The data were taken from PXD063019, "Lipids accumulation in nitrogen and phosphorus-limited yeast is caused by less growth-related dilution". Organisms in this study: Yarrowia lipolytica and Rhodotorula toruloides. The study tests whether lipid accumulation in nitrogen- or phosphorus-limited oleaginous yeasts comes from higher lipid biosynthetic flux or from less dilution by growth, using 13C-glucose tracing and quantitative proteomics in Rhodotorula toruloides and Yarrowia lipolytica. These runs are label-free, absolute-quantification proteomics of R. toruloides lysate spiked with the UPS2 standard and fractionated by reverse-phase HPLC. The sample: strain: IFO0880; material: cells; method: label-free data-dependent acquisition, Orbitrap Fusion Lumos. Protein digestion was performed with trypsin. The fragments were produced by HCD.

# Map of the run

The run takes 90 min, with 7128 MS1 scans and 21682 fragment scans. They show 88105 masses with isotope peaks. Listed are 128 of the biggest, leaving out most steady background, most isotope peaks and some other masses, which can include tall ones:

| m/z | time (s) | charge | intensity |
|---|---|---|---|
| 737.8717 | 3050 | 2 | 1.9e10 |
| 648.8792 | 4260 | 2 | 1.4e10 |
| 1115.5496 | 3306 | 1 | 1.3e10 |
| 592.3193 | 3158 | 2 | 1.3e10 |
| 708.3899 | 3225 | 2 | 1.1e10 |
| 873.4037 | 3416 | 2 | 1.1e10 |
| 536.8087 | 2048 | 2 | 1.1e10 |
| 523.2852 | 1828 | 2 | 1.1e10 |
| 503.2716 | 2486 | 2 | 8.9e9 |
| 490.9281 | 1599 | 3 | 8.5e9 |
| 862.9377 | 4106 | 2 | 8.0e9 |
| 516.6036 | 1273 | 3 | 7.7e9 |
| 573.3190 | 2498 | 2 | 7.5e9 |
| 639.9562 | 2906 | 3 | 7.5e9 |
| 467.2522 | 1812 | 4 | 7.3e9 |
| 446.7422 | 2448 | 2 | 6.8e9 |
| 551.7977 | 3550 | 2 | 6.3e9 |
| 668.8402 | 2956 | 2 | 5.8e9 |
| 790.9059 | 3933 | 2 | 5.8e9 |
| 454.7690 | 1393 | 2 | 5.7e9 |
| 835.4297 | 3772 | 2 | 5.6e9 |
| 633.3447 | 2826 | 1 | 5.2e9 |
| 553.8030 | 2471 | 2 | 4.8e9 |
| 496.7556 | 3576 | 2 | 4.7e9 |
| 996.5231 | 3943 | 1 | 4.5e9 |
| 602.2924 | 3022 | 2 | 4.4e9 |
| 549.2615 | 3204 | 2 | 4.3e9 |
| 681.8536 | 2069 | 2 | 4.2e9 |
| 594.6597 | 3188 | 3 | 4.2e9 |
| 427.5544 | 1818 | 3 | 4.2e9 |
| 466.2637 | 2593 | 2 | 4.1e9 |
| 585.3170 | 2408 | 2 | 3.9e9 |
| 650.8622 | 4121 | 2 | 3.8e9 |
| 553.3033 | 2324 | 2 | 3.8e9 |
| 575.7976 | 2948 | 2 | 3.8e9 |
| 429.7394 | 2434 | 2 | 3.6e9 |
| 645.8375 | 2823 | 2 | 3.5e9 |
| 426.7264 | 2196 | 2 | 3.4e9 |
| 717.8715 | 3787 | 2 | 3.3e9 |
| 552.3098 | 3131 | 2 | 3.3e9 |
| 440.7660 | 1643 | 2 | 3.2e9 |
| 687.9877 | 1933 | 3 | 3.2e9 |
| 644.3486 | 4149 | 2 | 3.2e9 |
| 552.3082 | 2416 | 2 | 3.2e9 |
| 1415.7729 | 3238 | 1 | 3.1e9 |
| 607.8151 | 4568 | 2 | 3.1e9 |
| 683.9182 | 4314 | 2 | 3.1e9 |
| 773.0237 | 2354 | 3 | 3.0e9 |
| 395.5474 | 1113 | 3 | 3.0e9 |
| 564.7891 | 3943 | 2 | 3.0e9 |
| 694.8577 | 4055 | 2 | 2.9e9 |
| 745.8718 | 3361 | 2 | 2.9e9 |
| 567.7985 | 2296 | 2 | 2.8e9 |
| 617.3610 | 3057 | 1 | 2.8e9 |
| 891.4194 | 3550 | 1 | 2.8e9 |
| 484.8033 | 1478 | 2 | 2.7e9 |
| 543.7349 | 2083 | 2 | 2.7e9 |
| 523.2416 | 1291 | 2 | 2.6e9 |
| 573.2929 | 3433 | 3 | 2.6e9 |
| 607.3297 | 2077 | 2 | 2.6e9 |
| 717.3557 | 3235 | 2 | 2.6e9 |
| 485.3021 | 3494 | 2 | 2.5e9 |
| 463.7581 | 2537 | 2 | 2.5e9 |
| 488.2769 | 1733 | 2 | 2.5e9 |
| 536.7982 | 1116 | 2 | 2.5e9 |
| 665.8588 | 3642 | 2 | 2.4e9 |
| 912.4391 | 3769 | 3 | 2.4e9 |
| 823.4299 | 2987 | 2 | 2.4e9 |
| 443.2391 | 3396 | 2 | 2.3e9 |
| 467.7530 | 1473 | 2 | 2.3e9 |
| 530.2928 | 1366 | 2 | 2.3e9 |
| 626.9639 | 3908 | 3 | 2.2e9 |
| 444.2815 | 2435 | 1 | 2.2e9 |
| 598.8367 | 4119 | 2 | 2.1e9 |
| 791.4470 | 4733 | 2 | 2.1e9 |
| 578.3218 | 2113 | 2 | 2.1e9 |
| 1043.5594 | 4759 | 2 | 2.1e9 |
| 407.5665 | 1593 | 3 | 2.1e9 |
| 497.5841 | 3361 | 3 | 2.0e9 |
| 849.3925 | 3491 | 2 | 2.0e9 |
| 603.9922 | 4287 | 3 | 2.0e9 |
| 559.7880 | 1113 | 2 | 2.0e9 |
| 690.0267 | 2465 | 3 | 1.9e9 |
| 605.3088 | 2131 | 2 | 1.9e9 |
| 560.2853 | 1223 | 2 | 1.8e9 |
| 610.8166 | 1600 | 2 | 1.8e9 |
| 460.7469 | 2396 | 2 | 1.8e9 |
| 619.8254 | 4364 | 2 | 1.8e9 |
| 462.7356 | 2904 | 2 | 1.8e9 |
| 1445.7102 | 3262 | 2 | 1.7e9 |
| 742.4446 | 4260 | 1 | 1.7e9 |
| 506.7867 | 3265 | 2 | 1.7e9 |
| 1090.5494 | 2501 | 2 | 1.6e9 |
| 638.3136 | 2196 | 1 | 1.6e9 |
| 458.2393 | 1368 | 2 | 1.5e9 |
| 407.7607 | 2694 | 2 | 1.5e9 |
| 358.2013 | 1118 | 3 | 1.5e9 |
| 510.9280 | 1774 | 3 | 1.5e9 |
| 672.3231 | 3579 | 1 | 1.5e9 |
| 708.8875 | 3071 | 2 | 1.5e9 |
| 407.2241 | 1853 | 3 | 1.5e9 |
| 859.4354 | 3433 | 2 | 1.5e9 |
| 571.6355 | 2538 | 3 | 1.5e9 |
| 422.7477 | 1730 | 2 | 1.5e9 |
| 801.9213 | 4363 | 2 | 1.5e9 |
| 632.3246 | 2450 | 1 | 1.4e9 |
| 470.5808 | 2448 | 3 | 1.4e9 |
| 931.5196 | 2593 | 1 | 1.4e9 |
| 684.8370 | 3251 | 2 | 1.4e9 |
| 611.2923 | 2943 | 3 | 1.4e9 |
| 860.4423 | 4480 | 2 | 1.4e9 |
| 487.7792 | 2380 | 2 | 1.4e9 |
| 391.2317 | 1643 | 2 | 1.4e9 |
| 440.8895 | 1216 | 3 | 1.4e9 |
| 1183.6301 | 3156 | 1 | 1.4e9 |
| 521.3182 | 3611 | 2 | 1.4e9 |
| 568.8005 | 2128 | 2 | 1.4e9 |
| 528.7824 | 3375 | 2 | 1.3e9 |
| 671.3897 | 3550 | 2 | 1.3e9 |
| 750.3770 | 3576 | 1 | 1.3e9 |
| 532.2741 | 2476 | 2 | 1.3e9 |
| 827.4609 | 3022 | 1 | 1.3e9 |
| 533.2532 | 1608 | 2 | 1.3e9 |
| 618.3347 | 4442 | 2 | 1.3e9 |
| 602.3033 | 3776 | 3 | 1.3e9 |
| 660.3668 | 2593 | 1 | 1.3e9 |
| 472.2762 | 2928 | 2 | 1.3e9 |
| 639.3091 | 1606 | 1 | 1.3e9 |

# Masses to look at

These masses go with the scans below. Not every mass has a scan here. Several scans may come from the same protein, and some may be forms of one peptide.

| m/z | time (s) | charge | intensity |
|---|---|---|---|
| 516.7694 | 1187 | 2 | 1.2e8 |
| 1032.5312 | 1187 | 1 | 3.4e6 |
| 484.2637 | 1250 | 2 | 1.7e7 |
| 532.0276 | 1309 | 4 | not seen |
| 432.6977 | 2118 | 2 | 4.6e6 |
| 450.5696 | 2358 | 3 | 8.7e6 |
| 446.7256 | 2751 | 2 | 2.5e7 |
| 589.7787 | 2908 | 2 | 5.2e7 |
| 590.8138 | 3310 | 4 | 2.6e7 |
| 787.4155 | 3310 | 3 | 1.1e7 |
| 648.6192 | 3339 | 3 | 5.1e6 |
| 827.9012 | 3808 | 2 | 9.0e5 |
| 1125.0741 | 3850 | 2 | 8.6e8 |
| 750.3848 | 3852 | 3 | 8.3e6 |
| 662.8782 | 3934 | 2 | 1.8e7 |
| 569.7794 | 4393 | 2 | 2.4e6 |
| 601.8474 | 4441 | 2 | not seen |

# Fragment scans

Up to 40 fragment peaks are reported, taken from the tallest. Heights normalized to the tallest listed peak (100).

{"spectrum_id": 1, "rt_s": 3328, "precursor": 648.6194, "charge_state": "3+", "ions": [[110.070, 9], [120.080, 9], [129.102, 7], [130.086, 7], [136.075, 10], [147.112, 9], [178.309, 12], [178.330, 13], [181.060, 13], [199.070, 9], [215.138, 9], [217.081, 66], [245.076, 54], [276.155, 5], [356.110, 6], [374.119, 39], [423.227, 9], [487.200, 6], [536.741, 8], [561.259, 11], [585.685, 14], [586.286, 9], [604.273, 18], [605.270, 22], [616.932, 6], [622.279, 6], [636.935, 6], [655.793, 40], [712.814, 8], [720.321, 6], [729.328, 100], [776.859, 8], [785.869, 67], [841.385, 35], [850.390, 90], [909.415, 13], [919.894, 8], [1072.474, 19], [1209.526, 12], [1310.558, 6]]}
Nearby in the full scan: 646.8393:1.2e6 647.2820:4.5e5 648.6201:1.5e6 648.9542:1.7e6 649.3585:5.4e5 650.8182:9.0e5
Candidates, best first: {"DEEIFTHYGEHYFEK": "99%"}
Source protein: BY PROTMAP: gi|647397374|emb|CDR40350.1| RHTO0S05e02102g1_1 [Rhodosporidium toruloides] (FGENESH: predicted gene_6.453, A0A0K3CGJ1)
Identified fragments:
110.070,imm H
120.080,imm F
129.102,y1-H2O
130.086,y1-NH3
136.075,imm Y
147.112,y1
217.081,a2
245.076,b2
276.155,y2
356.110,b3-H2O
374.119,b3
423.227,y3
487.200,b4
536.741,y8++
586.286,y4
605.270,y9++
655.793,y10++
720.321,y11-H2O++
729.328,y11++
776.859,y12-H2O++
785.869,y12++
841.385,y13-H2O++
850.390,y13++
909.415,y7
1072.474,y8
1209.526,y9

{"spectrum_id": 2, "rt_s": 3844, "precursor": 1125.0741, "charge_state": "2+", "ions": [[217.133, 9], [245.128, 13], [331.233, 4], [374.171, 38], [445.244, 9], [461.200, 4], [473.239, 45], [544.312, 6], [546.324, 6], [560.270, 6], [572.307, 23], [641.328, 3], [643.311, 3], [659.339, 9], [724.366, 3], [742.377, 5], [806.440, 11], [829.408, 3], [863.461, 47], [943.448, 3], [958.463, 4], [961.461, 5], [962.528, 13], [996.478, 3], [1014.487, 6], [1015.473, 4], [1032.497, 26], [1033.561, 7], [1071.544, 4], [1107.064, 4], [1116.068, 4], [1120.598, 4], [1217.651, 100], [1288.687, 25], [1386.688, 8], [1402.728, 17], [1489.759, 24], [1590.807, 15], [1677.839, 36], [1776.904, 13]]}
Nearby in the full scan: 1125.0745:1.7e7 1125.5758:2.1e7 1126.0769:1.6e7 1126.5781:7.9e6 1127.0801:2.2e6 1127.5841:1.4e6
Candidates, best first: {"PFEVVSTSNAPSAVGPYSQAIK": "99%"}
Source protein: RHTO0S09e04808g1_1 (RHTO0S_09e04808g, A0A061B9C0)
Identified fragments:
217.133,a2
245.128,b2
331.233,y3
374.171,b3
445.244,a4
473.239,b4
544.312,a5
546.324,y5
572.307,b5
641.328,b6-H2O
659.339,b6
742.377,b7-H2O
806.440,y7
829.408,b8-H2O
863.461,y8
943.448,b9-H2O
961.461,b9
962.528,y9
1014.487,b10-H2O
1015.473,b10-NH3
1032.497,b10
1033.561,y10
1116.068,precursor-H2O++
1120.598,y11
1217.651,y12
1288.687,y13
1386.688,b14
1402.728,y14
1489.759,y15
1590.807,y16
1677.839,y17
1776.904,y18

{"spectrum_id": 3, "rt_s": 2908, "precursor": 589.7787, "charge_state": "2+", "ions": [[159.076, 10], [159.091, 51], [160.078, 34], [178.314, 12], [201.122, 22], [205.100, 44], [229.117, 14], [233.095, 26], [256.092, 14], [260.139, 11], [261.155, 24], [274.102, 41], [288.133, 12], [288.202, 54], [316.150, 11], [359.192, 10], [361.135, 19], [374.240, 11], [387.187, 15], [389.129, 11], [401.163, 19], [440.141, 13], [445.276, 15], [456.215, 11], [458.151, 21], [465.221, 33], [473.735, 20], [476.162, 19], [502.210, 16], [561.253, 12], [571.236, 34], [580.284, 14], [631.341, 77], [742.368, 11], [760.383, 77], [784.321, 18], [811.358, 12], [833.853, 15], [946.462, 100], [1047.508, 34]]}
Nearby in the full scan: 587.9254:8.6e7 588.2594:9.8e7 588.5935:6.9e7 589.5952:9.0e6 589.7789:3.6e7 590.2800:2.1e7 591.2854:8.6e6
Candidates, best first: {"MTWEGEALGGK": "99%"}
Source protein: Uncharacterized protein (AAT19DRAFT_14581, A0A2T0A882)
Identified fragments:
159.091,imm W
205.100,a2
233.095,b2
260.139,int(TW-CO)
261.155,y3
288.133,int(TW)
374.240,y4
401.163,b3-H2O
445.276,y5
465.221,y9-NH3++
473.735,y9++
631.341,y7
742.368,y8-H2O
760.383,y8
946.462,y9
1047.508,y10

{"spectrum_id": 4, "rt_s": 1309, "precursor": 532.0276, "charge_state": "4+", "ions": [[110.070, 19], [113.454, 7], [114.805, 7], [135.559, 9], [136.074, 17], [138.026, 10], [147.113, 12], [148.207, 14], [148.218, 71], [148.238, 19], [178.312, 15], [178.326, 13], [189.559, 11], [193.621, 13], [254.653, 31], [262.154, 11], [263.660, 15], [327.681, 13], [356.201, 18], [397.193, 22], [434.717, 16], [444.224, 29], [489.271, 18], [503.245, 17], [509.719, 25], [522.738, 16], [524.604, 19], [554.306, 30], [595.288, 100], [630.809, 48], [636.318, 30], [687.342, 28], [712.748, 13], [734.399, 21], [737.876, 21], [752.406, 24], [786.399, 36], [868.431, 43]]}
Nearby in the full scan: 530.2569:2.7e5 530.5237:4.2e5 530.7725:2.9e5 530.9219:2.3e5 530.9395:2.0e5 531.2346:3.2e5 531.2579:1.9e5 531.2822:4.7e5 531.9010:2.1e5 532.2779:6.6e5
Candidates, best first: {"ARQPTPTLAPSHPVSHGESR": "90%"}
Source protein: BY PROTMAP: gi|647397374|emb|CDR40350.1| RHTO0S05e02102g1_1 [Rhodosporidium toruloides] (FGENESH: predicted gene_6.453, A0A0K3CGJ1)
Identified fragments:
110.070,imm H
262.154,y2
356.201,b3
397.193,y11+++
434.717,y8++
503.245,y9++
524.604,y15+++
554.306,b5
595.288,y11++
630.809,y12++
687.342,y13++
734.399,b7-H2O
737.876,y14++
752.406,b7
786.399,y15++
868.431,y8

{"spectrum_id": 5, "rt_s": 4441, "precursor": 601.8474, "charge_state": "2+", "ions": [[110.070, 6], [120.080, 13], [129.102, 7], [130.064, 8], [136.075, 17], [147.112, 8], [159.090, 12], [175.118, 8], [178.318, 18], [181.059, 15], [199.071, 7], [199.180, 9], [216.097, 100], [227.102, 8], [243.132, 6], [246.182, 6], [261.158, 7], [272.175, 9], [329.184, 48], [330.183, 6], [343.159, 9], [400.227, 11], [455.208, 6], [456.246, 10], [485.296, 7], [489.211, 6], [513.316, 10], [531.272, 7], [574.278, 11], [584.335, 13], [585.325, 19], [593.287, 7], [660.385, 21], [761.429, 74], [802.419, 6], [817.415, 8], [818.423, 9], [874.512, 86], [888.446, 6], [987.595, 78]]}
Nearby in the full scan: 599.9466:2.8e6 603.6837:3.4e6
Candidates, best first: {"SQILTFLAGPR": "99%"}
Source protein: Putative cytochrome P450 (FGENESH: predicted gene_3.540, A0A0K3CBG3)
Identified fragments:
120.080,imm F
175.118,y1
199.071,b2-NH3
216.097,b2
261.158,int(FL)
272.175,y2
329.184,b3
400.227,y4
485.296,y9-H2O++
513.316,y5
660.385,y6
761.429,y7
874.512,b8
987.595,y9

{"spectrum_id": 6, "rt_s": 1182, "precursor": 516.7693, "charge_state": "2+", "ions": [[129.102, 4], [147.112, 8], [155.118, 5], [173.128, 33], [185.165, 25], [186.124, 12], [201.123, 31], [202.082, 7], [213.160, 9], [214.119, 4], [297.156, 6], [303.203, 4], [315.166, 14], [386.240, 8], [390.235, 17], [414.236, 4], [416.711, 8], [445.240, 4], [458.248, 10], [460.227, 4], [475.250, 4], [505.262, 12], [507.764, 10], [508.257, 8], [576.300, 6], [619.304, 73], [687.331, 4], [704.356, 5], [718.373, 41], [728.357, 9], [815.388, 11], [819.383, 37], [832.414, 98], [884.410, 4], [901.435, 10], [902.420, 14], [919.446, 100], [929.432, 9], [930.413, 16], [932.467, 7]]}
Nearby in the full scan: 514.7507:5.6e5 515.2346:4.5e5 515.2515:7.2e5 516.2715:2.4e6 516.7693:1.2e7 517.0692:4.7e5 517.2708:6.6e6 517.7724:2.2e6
Candidates, best first: {"LSNVNDSGVK": "99%"}
Source protein: BY PROTMAP: gi|342319354|gb|EGU11303.1| Fatty acid synthase [Rhodotorula glutinis ATCC 204091] (FGENESH: predicted gene_1.266, A0A0K3C7H0)
Identified fragments:
129.102,y1-H2O
147.112,y1
173.128,a2
186.124,int(NV-CO)
201.123,b2
202.082,int(SN)
214.119,int(NV)
297.156,b3-H2O
303.203,y3
315.166,b3
386.240,a4
390.235,y4
414.236,b4
416.711,y8++
460.227,y9++
505.262,y5
507.764,precursor-H2O++
508.257,precursor-NH3++
619.304,y6
718.373,y7
815.388,y8-NH3
832.414,y8
901.435,y9-H2O
902.420,y9-NH3
919.446,y9
Apparently also in the isolation window: VLDQTAEAGK, 2+, precursor 516.27. Ions: b2 213.160, y5 475.250, y6 576.300, y7 704.356, y8 819.383, y9 932.467

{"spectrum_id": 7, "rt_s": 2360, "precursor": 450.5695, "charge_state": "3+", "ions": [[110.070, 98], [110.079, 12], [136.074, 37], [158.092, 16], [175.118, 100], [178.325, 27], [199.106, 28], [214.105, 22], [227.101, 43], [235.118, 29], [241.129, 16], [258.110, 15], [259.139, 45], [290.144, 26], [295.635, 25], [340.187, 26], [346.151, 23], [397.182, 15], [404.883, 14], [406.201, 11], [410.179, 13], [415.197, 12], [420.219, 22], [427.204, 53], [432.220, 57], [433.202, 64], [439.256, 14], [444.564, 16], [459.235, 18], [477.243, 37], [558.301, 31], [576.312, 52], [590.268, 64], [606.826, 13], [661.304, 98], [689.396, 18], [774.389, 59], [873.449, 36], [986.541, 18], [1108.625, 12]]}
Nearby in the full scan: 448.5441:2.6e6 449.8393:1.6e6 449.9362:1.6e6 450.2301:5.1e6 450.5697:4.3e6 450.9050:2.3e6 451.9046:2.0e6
Candidates, best first: unidentified

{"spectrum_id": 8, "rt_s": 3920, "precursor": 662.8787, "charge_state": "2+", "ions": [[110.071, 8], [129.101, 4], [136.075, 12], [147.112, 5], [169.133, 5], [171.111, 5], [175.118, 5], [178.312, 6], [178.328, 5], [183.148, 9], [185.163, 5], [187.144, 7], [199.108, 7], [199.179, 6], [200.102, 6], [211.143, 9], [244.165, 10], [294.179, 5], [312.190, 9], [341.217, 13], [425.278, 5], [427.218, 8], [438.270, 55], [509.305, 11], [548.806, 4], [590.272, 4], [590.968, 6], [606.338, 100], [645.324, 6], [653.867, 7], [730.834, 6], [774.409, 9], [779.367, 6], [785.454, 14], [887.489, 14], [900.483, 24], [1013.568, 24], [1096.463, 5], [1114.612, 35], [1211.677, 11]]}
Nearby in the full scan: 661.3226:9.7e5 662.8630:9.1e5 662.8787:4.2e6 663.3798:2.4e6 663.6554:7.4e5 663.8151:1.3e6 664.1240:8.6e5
Candidates, best first: {"IPTIDYLAPPPK": "99%"}
Source protein: BY PROTMAP: gi|342319354|gb|EGU11303.1| Fatty acid synthase [Rhodotorula glutinis ATCC 204091] (FGENESH: predicted gene_1.266, A0A0K3C7H0)
Identified fragments:
129.101,y1-H2O
136.075,imm Y
147.112,y1
171.111,int(PT-CO)
183.148,a2
199.108,int(PT)
211.143,b2
244.165,y2
294.179,b3-H2O
312.190,b3
341.217,y3
425.278,b4
427.218,int(PTID)
438.270,y4
509.305,y5
548.806,y10-H2O++
606.338,y11++
653.867,precursor-H2O++
785.454,y7
887.489,b8
900.483,y8
1013.568,y9
1114.612,y10
1211.677,y11

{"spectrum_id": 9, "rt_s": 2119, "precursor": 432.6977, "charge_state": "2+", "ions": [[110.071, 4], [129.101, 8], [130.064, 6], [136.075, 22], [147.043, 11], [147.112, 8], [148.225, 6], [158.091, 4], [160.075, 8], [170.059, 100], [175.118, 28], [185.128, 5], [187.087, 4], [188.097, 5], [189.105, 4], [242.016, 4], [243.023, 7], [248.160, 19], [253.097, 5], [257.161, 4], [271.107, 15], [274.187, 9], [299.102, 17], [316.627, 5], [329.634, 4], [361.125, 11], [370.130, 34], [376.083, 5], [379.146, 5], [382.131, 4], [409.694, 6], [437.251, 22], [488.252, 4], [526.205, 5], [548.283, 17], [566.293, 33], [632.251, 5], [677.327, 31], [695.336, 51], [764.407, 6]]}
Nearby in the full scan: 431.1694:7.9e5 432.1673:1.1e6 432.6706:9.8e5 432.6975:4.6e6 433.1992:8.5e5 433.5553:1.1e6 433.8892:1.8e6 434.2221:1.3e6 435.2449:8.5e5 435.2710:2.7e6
Candidates, best first: unknown

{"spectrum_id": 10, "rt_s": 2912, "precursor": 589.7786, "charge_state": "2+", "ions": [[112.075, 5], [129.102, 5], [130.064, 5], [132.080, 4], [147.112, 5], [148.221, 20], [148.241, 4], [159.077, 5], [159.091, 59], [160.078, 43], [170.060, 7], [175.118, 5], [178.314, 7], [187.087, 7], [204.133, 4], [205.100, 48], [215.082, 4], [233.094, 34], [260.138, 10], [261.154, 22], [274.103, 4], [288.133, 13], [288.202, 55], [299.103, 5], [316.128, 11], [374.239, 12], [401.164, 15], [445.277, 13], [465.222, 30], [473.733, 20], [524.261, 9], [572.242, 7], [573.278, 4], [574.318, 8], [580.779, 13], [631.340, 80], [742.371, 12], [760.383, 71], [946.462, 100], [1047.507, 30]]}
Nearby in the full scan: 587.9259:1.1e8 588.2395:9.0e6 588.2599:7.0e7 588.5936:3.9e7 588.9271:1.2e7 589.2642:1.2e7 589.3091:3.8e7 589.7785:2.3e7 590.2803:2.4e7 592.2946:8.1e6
Same precursor as scan 3 and at about the same time. The peaks in common include that scan's y3, y4, y5, y7, y8, y9, y9++ and y10.
Candidates, best first: {"MTWEGEALGGK": "99%"}
Source protein: Uncharacterized protein (AAT19DRAFT_14581, A0A2T0A882)
Identified fragments:
129.102,y1-H2O
147.112,y1
159.091,imm W
204.133,y2
205.100,a2
215.082,b2-H2O
233.094,b2
260.138,int(TW-CO)
261.154,y3
288.133,int(TW)
316.128,int(WE)
374.239,y4
401.164,b3-H2O
445.277,y5
465.222,y9-NH3++
473.733,y9++
524.261,y10++
574.318,y6
580.779,precursor-H2O++
631.340,y7
742.371,y8-H2O
760.383,y8
946.462,y9
1047.507,y10

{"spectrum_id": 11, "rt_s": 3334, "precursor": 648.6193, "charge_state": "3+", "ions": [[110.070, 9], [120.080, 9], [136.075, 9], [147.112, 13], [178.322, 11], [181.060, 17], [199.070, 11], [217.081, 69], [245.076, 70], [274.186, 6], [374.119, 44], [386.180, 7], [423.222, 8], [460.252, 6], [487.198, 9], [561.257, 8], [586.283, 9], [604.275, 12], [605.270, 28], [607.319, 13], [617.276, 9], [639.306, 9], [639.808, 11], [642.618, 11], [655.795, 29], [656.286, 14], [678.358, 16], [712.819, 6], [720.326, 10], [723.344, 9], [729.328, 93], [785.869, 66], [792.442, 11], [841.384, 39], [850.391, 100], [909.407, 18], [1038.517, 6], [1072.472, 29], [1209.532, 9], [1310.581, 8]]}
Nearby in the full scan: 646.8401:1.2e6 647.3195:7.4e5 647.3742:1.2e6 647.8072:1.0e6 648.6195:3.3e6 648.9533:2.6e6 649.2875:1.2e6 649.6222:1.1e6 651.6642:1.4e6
The same precursor as scan 1 and at about the same time. Recurring here: that scan's y7, y8, y9, y9++, y10++, y11++, y12++ and y13++.
Candidates, best first: {"DEEIFTHYGEHYFEK": "99%"}
Source protein: BY PROTMAP: gi|647397374|emb|CDR40350.1| RHTO0S05e02102g1_1 [Rhodosporidium toruloides] (FGENESH: predicted gene_6.453, A0A0K3CGJ1)
Identified fragments:
110.070,imm H
120.080,imm F
136.075,imm Y
147.112,y1
217.081,a2
245.076,b2
374.119,b3
386.180,int(FTH)
423.222,y3
487.198,b4
586.283,y4
605.270,y9++
642.618,precursor-H2O+++
655.795,y10++
720.326,y11-H2O++
723.344,y5
729.328,y11++
785.869,y12++
841.384,y13-H2O++
850.391,y13++
909.407,y7
1072.472,y8
1209.532,y9
1310.581,y10

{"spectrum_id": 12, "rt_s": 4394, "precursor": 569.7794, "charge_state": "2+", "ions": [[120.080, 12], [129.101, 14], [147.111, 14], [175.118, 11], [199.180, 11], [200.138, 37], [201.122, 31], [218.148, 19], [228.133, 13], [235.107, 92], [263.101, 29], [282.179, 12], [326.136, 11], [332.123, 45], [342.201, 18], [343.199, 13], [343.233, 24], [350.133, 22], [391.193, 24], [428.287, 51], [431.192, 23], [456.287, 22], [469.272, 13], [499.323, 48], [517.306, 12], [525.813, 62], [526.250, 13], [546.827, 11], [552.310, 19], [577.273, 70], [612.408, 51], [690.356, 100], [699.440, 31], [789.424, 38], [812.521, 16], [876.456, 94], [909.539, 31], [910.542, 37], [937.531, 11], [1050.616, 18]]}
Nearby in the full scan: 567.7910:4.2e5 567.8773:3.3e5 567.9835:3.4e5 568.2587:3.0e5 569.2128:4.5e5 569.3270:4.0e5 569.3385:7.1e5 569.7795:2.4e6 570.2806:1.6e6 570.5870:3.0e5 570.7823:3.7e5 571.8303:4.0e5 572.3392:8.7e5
Candidates, best first: {"DFSVLWSER": "95%"}
Source protein: BY PROTMAP: gi|647397374|emb|CDR40350.1| RHTO0S05e02102g1_1 [Rhodosporidium toruloides] (FGENESH: predicted gene_6.453, A0A0K3CGJ1)
Identified fragments:
120.080,imm F
175.118,y1
235.107,a2
263.101,b2
332.123,b3-H2O
350.133,b3
391.193,y3
431.192,b4-H2O
577.273,y4
690.356,y5
789.424,y6
876.456,y7

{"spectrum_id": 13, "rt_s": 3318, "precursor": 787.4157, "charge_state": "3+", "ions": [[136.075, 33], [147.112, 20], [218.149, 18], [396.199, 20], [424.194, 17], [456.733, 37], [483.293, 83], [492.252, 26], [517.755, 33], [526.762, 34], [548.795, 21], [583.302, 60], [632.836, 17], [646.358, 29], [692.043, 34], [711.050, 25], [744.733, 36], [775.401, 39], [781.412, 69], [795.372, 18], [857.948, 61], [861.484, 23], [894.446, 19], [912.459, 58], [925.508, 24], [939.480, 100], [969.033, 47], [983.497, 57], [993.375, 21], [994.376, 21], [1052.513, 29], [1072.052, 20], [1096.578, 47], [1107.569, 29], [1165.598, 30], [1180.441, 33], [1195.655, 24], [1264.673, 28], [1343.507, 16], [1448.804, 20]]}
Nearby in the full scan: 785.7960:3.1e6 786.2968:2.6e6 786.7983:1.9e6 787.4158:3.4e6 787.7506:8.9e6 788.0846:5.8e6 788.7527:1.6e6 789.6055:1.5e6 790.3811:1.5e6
Candidates, best first: {"GATGHSQGVVSALVIAHEYPPAAK": "99%"}
Source protein: BY PROTMAP: gi|342319354|gb|EGU11303.1| Fatty acid synthase [Rhodotorula glutinis ATCC 204091] (FGENESH: predicted gene_1.266, A0A0K3C7H0)
Identified fragments:
136.075,imm Y
147.112,y1
218.149,y2
396.199,a5
424.194,b5
456.733,y8++
483.293,y5
492.252,y9++
517.755,b12-H2O++
526.762,b12++
548.795,y10++
583.302,b13++
632.836,b14++
646.358,y6
711.050,y21+++
744.733,y22+++
775.401,y7
781.412,precursor-H2O+++
795.372,b9
857.948,b18++
861.484,y17++
894.446,b10
912.459,y8
925.508,y18++
939.480,b19++
969.033,y19++
983.497,y9
1052.513,b12
1072.052,b22++
1096.578,y10
1107.569,b23++
1165.598,b13
1195.655,y11
1264.673,b14

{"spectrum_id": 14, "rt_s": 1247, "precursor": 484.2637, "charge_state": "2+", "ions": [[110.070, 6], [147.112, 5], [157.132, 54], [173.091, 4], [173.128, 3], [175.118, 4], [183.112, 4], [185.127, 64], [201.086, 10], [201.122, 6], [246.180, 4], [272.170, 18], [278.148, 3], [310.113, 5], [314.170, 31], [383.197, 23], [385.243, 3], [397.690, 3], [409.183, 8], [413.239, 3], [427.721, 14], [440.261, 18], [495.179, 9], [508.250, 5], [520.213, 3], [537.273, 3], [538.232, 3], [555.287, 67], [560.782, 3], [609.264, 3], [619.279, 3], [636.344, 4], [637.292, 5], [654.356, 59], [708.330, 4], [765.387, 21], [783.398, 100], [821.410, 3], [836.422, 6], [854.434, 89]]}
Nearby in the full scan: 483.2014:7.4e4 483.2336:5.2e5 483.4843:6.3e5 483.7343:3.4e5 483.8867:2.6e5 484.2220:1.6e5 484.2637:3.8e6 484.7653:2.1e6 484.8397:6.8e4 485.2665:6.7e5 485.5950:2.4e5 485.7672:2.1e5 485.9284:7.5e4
Candidates, best first: {"IAEVN(+0.98)GHVK": "99%"}
Source protein: BY PROTMAP: gi|342319354|gb|EGU11303.1| Fatty acid synthase [Rhodotorula glutinis ATCC 204091] (FGENESH: predicted gene_1.266, A0A0K3C7H0)
Identified fragments:
110.070,imm H
147.112,y1
157.132,a2
173.091,int(AE-CO)
185.127,b2
201.086,int(AE)
246.180,y2
278.148,y5++
310.113,int(N(+0.98)GH)
314.170,b3
383.197,y7-H2O++
385.243,a4
409.183,int(VN(+0.98)GH)
413.239,b4
427.721,y8++
440.261,y4
555.287,y5
654.356,y6
765.387,y7-H2O
783.398,y7
821.410,b8
836.422,y8-H2O
854.434,y8

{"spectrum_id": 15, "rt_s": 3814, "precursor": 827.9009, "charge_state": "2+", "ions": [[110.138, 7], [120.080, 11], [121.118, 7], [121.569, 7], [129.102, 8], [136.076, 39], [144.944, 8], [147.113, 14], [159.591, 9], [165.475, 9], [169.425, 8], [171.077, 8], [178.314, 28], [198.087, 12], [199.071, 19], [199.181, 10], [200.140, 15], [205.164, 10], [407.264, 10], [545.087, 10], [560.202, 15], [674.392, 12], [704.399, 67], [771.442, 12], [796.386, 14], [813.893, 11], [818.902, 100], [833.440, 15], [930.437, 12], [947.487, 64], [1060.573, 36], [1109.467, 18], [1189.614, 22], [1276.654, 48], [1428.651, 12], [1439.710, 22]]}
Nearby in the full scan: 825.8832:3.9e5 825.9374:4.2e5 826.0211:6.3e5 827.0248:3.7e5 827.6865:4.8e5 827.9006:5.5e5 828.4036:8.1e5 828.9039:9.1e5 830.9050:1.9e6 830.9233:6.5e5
Candidates, best first: {"QSYSELNEPEAFLK": "99%"}
Source protein: BY PROTMAP: gi|342319354|gb|EGU11303.1| Fatty acid synthase [Rhodotorula glutinis ATCC 204091] (FGENESH: predicted gene_1.266, A0A0K3C7H0)
Identified fragments:
120.080,imm F
129.102,y1-H2O
136.076,imm Y
147.113,y1
198.087,b2-H2O
199.071,b2-NH3
407.264,y3
704.399,y6
818.902,precursor-H2O++
833.440,y7
947.487,y8
1060.573,y9
1189.614,y10
1276.654,y11
1439.710,y12

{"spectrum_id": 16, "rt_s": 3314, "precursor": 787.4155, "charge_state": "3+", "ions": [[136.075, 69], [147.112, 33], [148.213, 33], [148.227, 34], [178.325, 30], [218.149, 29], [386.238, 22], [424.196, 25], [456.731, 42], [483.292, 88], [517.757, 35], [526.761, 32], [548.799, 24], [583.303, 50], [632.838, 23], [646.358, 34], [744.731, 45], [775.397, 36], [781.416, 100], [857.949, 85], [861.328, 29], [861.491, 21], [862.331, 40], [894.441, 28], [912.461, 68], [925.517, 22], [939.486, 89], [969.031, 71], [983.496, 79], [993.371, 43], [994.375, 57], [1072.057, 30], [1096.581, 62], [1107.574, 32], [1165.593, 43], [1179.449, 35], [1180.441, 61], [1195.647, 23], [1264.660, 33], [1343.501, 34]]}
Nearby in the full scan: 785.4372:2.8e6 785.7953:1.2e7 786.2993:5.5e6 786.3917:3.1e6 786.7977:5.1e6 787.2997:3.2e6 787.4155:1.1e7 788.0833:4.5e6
The same precursor as scan 13 and at about the same time. Shared peaks include scan 13's y9, y10, y10++, y11, y17++, y18++, y19++ and y22+++.
Candidates, best first: {"GATGHSQGVVSALVIAHEYPPAAK": "99%"}
Source protein: BY PROTMAP: gi|342319354|gb|EGU11303.1| Fatty acid synthase [Rhodotorula glutinis ATCC 204091] (FGENESH: predicted gene_1.266, A0A0K3C7H0)
Identified fragments:
136.075,imm Y
147.112,y1
218.149,y2
386.238,y4
424.196,b5
456.731,y8++
483.292,y5
517.757,b12-H2O++
526.761,b12++
548.799,y10++
583.303,b13++
632.838,b14++
646.358,y6
744.731,y22+++
775.397,y7
781.416,precursor-H2O+++
857.949,b18++
861.491,y17++
894.441,b10
912.461,y8
925.517,y18++
939.486,b19++
969.031,y19++
983.496,y9
1072.057,b22++
1096.581,y10
1107.574,b23++
1165.593,b13
1195.647,y11
1264.660,b14

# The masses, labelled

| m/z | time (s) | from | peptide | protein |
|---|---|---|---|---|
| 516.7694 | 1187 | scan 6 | LSNVNDSGVK | BY PROTMAP: gi|342319354|gb|EGU11303.1| Fatty acid synthase [Rhodotorula glutinis ATCC 204091] (A0A0K3C7H0) |
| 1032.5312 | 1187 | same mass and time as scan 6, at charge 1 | LSNVNDSGVK | BY PROTMAP: gi|342319354|gb|EGU11303.1| Fatty acid synthase [Rhodotorula glutinis ATCC 204091] (A0A0K3C7H0) |
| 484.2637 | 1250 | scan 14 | IAEVN(+0.98)GHVK | BY PROTMAP: gi|342319354|gb|EGU11303.1| Fatty acid synthase [Rhodotorula glutinis ATCC 204091] (A0A0K3C7H0) |
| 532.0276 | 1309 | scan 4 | ARQPTPTLAPSHPVSHGESR | BY PROTMAP: gi|647397374|emb|CDR40350.1| RHTO0S05e02102g1_1 [Rhodosporidium toruloides] (A0A0K3CGJ1) |
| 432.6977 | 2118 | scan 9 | no label | - |
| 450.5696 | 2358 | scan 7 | no label | - |
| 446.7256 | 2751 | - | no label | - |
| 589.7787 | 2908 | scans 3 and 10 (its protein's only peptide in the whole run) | MTWEGEALGGK | Uncharacterized protein (A0A2T0A882) (rests on one peptide) |
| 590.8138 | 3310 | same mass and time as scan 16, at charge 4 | GATGHSQGVVSALVIAHEYPPAAK | BY PROTMAP: gi|342319354|gb|EGU11303.1| Fatty acid synthase [Rhodotorula glutinis ATCC 204091] (A0A0K3C7H0) |
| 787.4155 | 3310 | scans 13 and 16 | GATGHSQGVVSALVIAHEYPPAAK | BY PROTMAP: gi|342319354|gb|EGU11303.1| Fatty acid synthase [Rhodotorula glutinis ATCC 204091] (A0A0K3C7H0) |
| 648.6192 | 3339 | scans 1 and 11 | DEEIFTHYGEHYFEK | BY PROTMAP: gi|647397374|emb|CDR40350.1| RHTO0S05e02102g1_1 [Rhodosporidium toruloides] (A0A0K3CGJ1) |
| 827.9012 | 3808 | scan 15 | QSYSELNEPEAFLK | BY PROTMAP: gi|342319354|gb|EGU11303.1| Fatty acid synthase [Rhodotorula glutinis ATCC 204091] (A0A0K3C7H0) |
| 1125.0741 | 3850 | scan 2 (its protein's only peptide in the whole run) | PFEVVSTSNAPSAVGPYSQAIK | RHTO0S09e04808g1_1 (A0A061B9C0) (rests on one peptide) |
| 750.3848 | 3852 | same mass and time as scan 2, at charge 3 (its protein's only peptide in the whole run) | PFEVVSTSNAPSAVGPYSQAIK | RHTO0S09e04808g1_1 (A0A061B9C0) (rests on one peptide) |
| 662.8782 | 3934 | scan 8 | IPTIDYLAPPPK | BY PROTMAP: gi|342319354|gb|EGU11303.1| Fatty acid synthase [Rhodotorula glutinis ATCC 204091] (A0A0K3C7H0) |
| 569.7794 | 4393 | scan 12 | DFSVLWSER | BY PROTMAP: gi|647397374|emb|CDR40350.1| RHTO0S05e02102g1_1 [Rhodosporidium toruloides] (A0A0K3CGJ1) |
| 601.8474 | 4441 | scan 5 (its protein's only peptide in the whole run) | SQILTFLAGPR | Putative cytochrome P450 (A0A0K3CBG3) (rests on one peptide) |

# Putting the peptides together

- Scans 1, 4, 11 and 12: 3 peptides of BY PROTMAP: gi|647397374|emb|CDR40350.1| RHTO0S05e02102g1_1 [Rhodosporidium toruloides] (FGENESH: predicted gene_6.453, A0A0K3CGJ1). These scans cover residues 196-204, 246-260 and 1140-1159 of its 1298 residues.
- Scans 6, 8, 13, 14, 15 and 16: 5 peptides of BY PROTMAP: gi|342319354|gb|EGU11303.1| Fatty acid synthase [Rhodotorula glutinis ATCC 204091] (FGENESH: predicted gene_1.266, A0A0K3C7H0). These scans cover residues 339-362, 432-440, 1044-1053, 1058-1071 and 1187-1198 of its 1302 residues.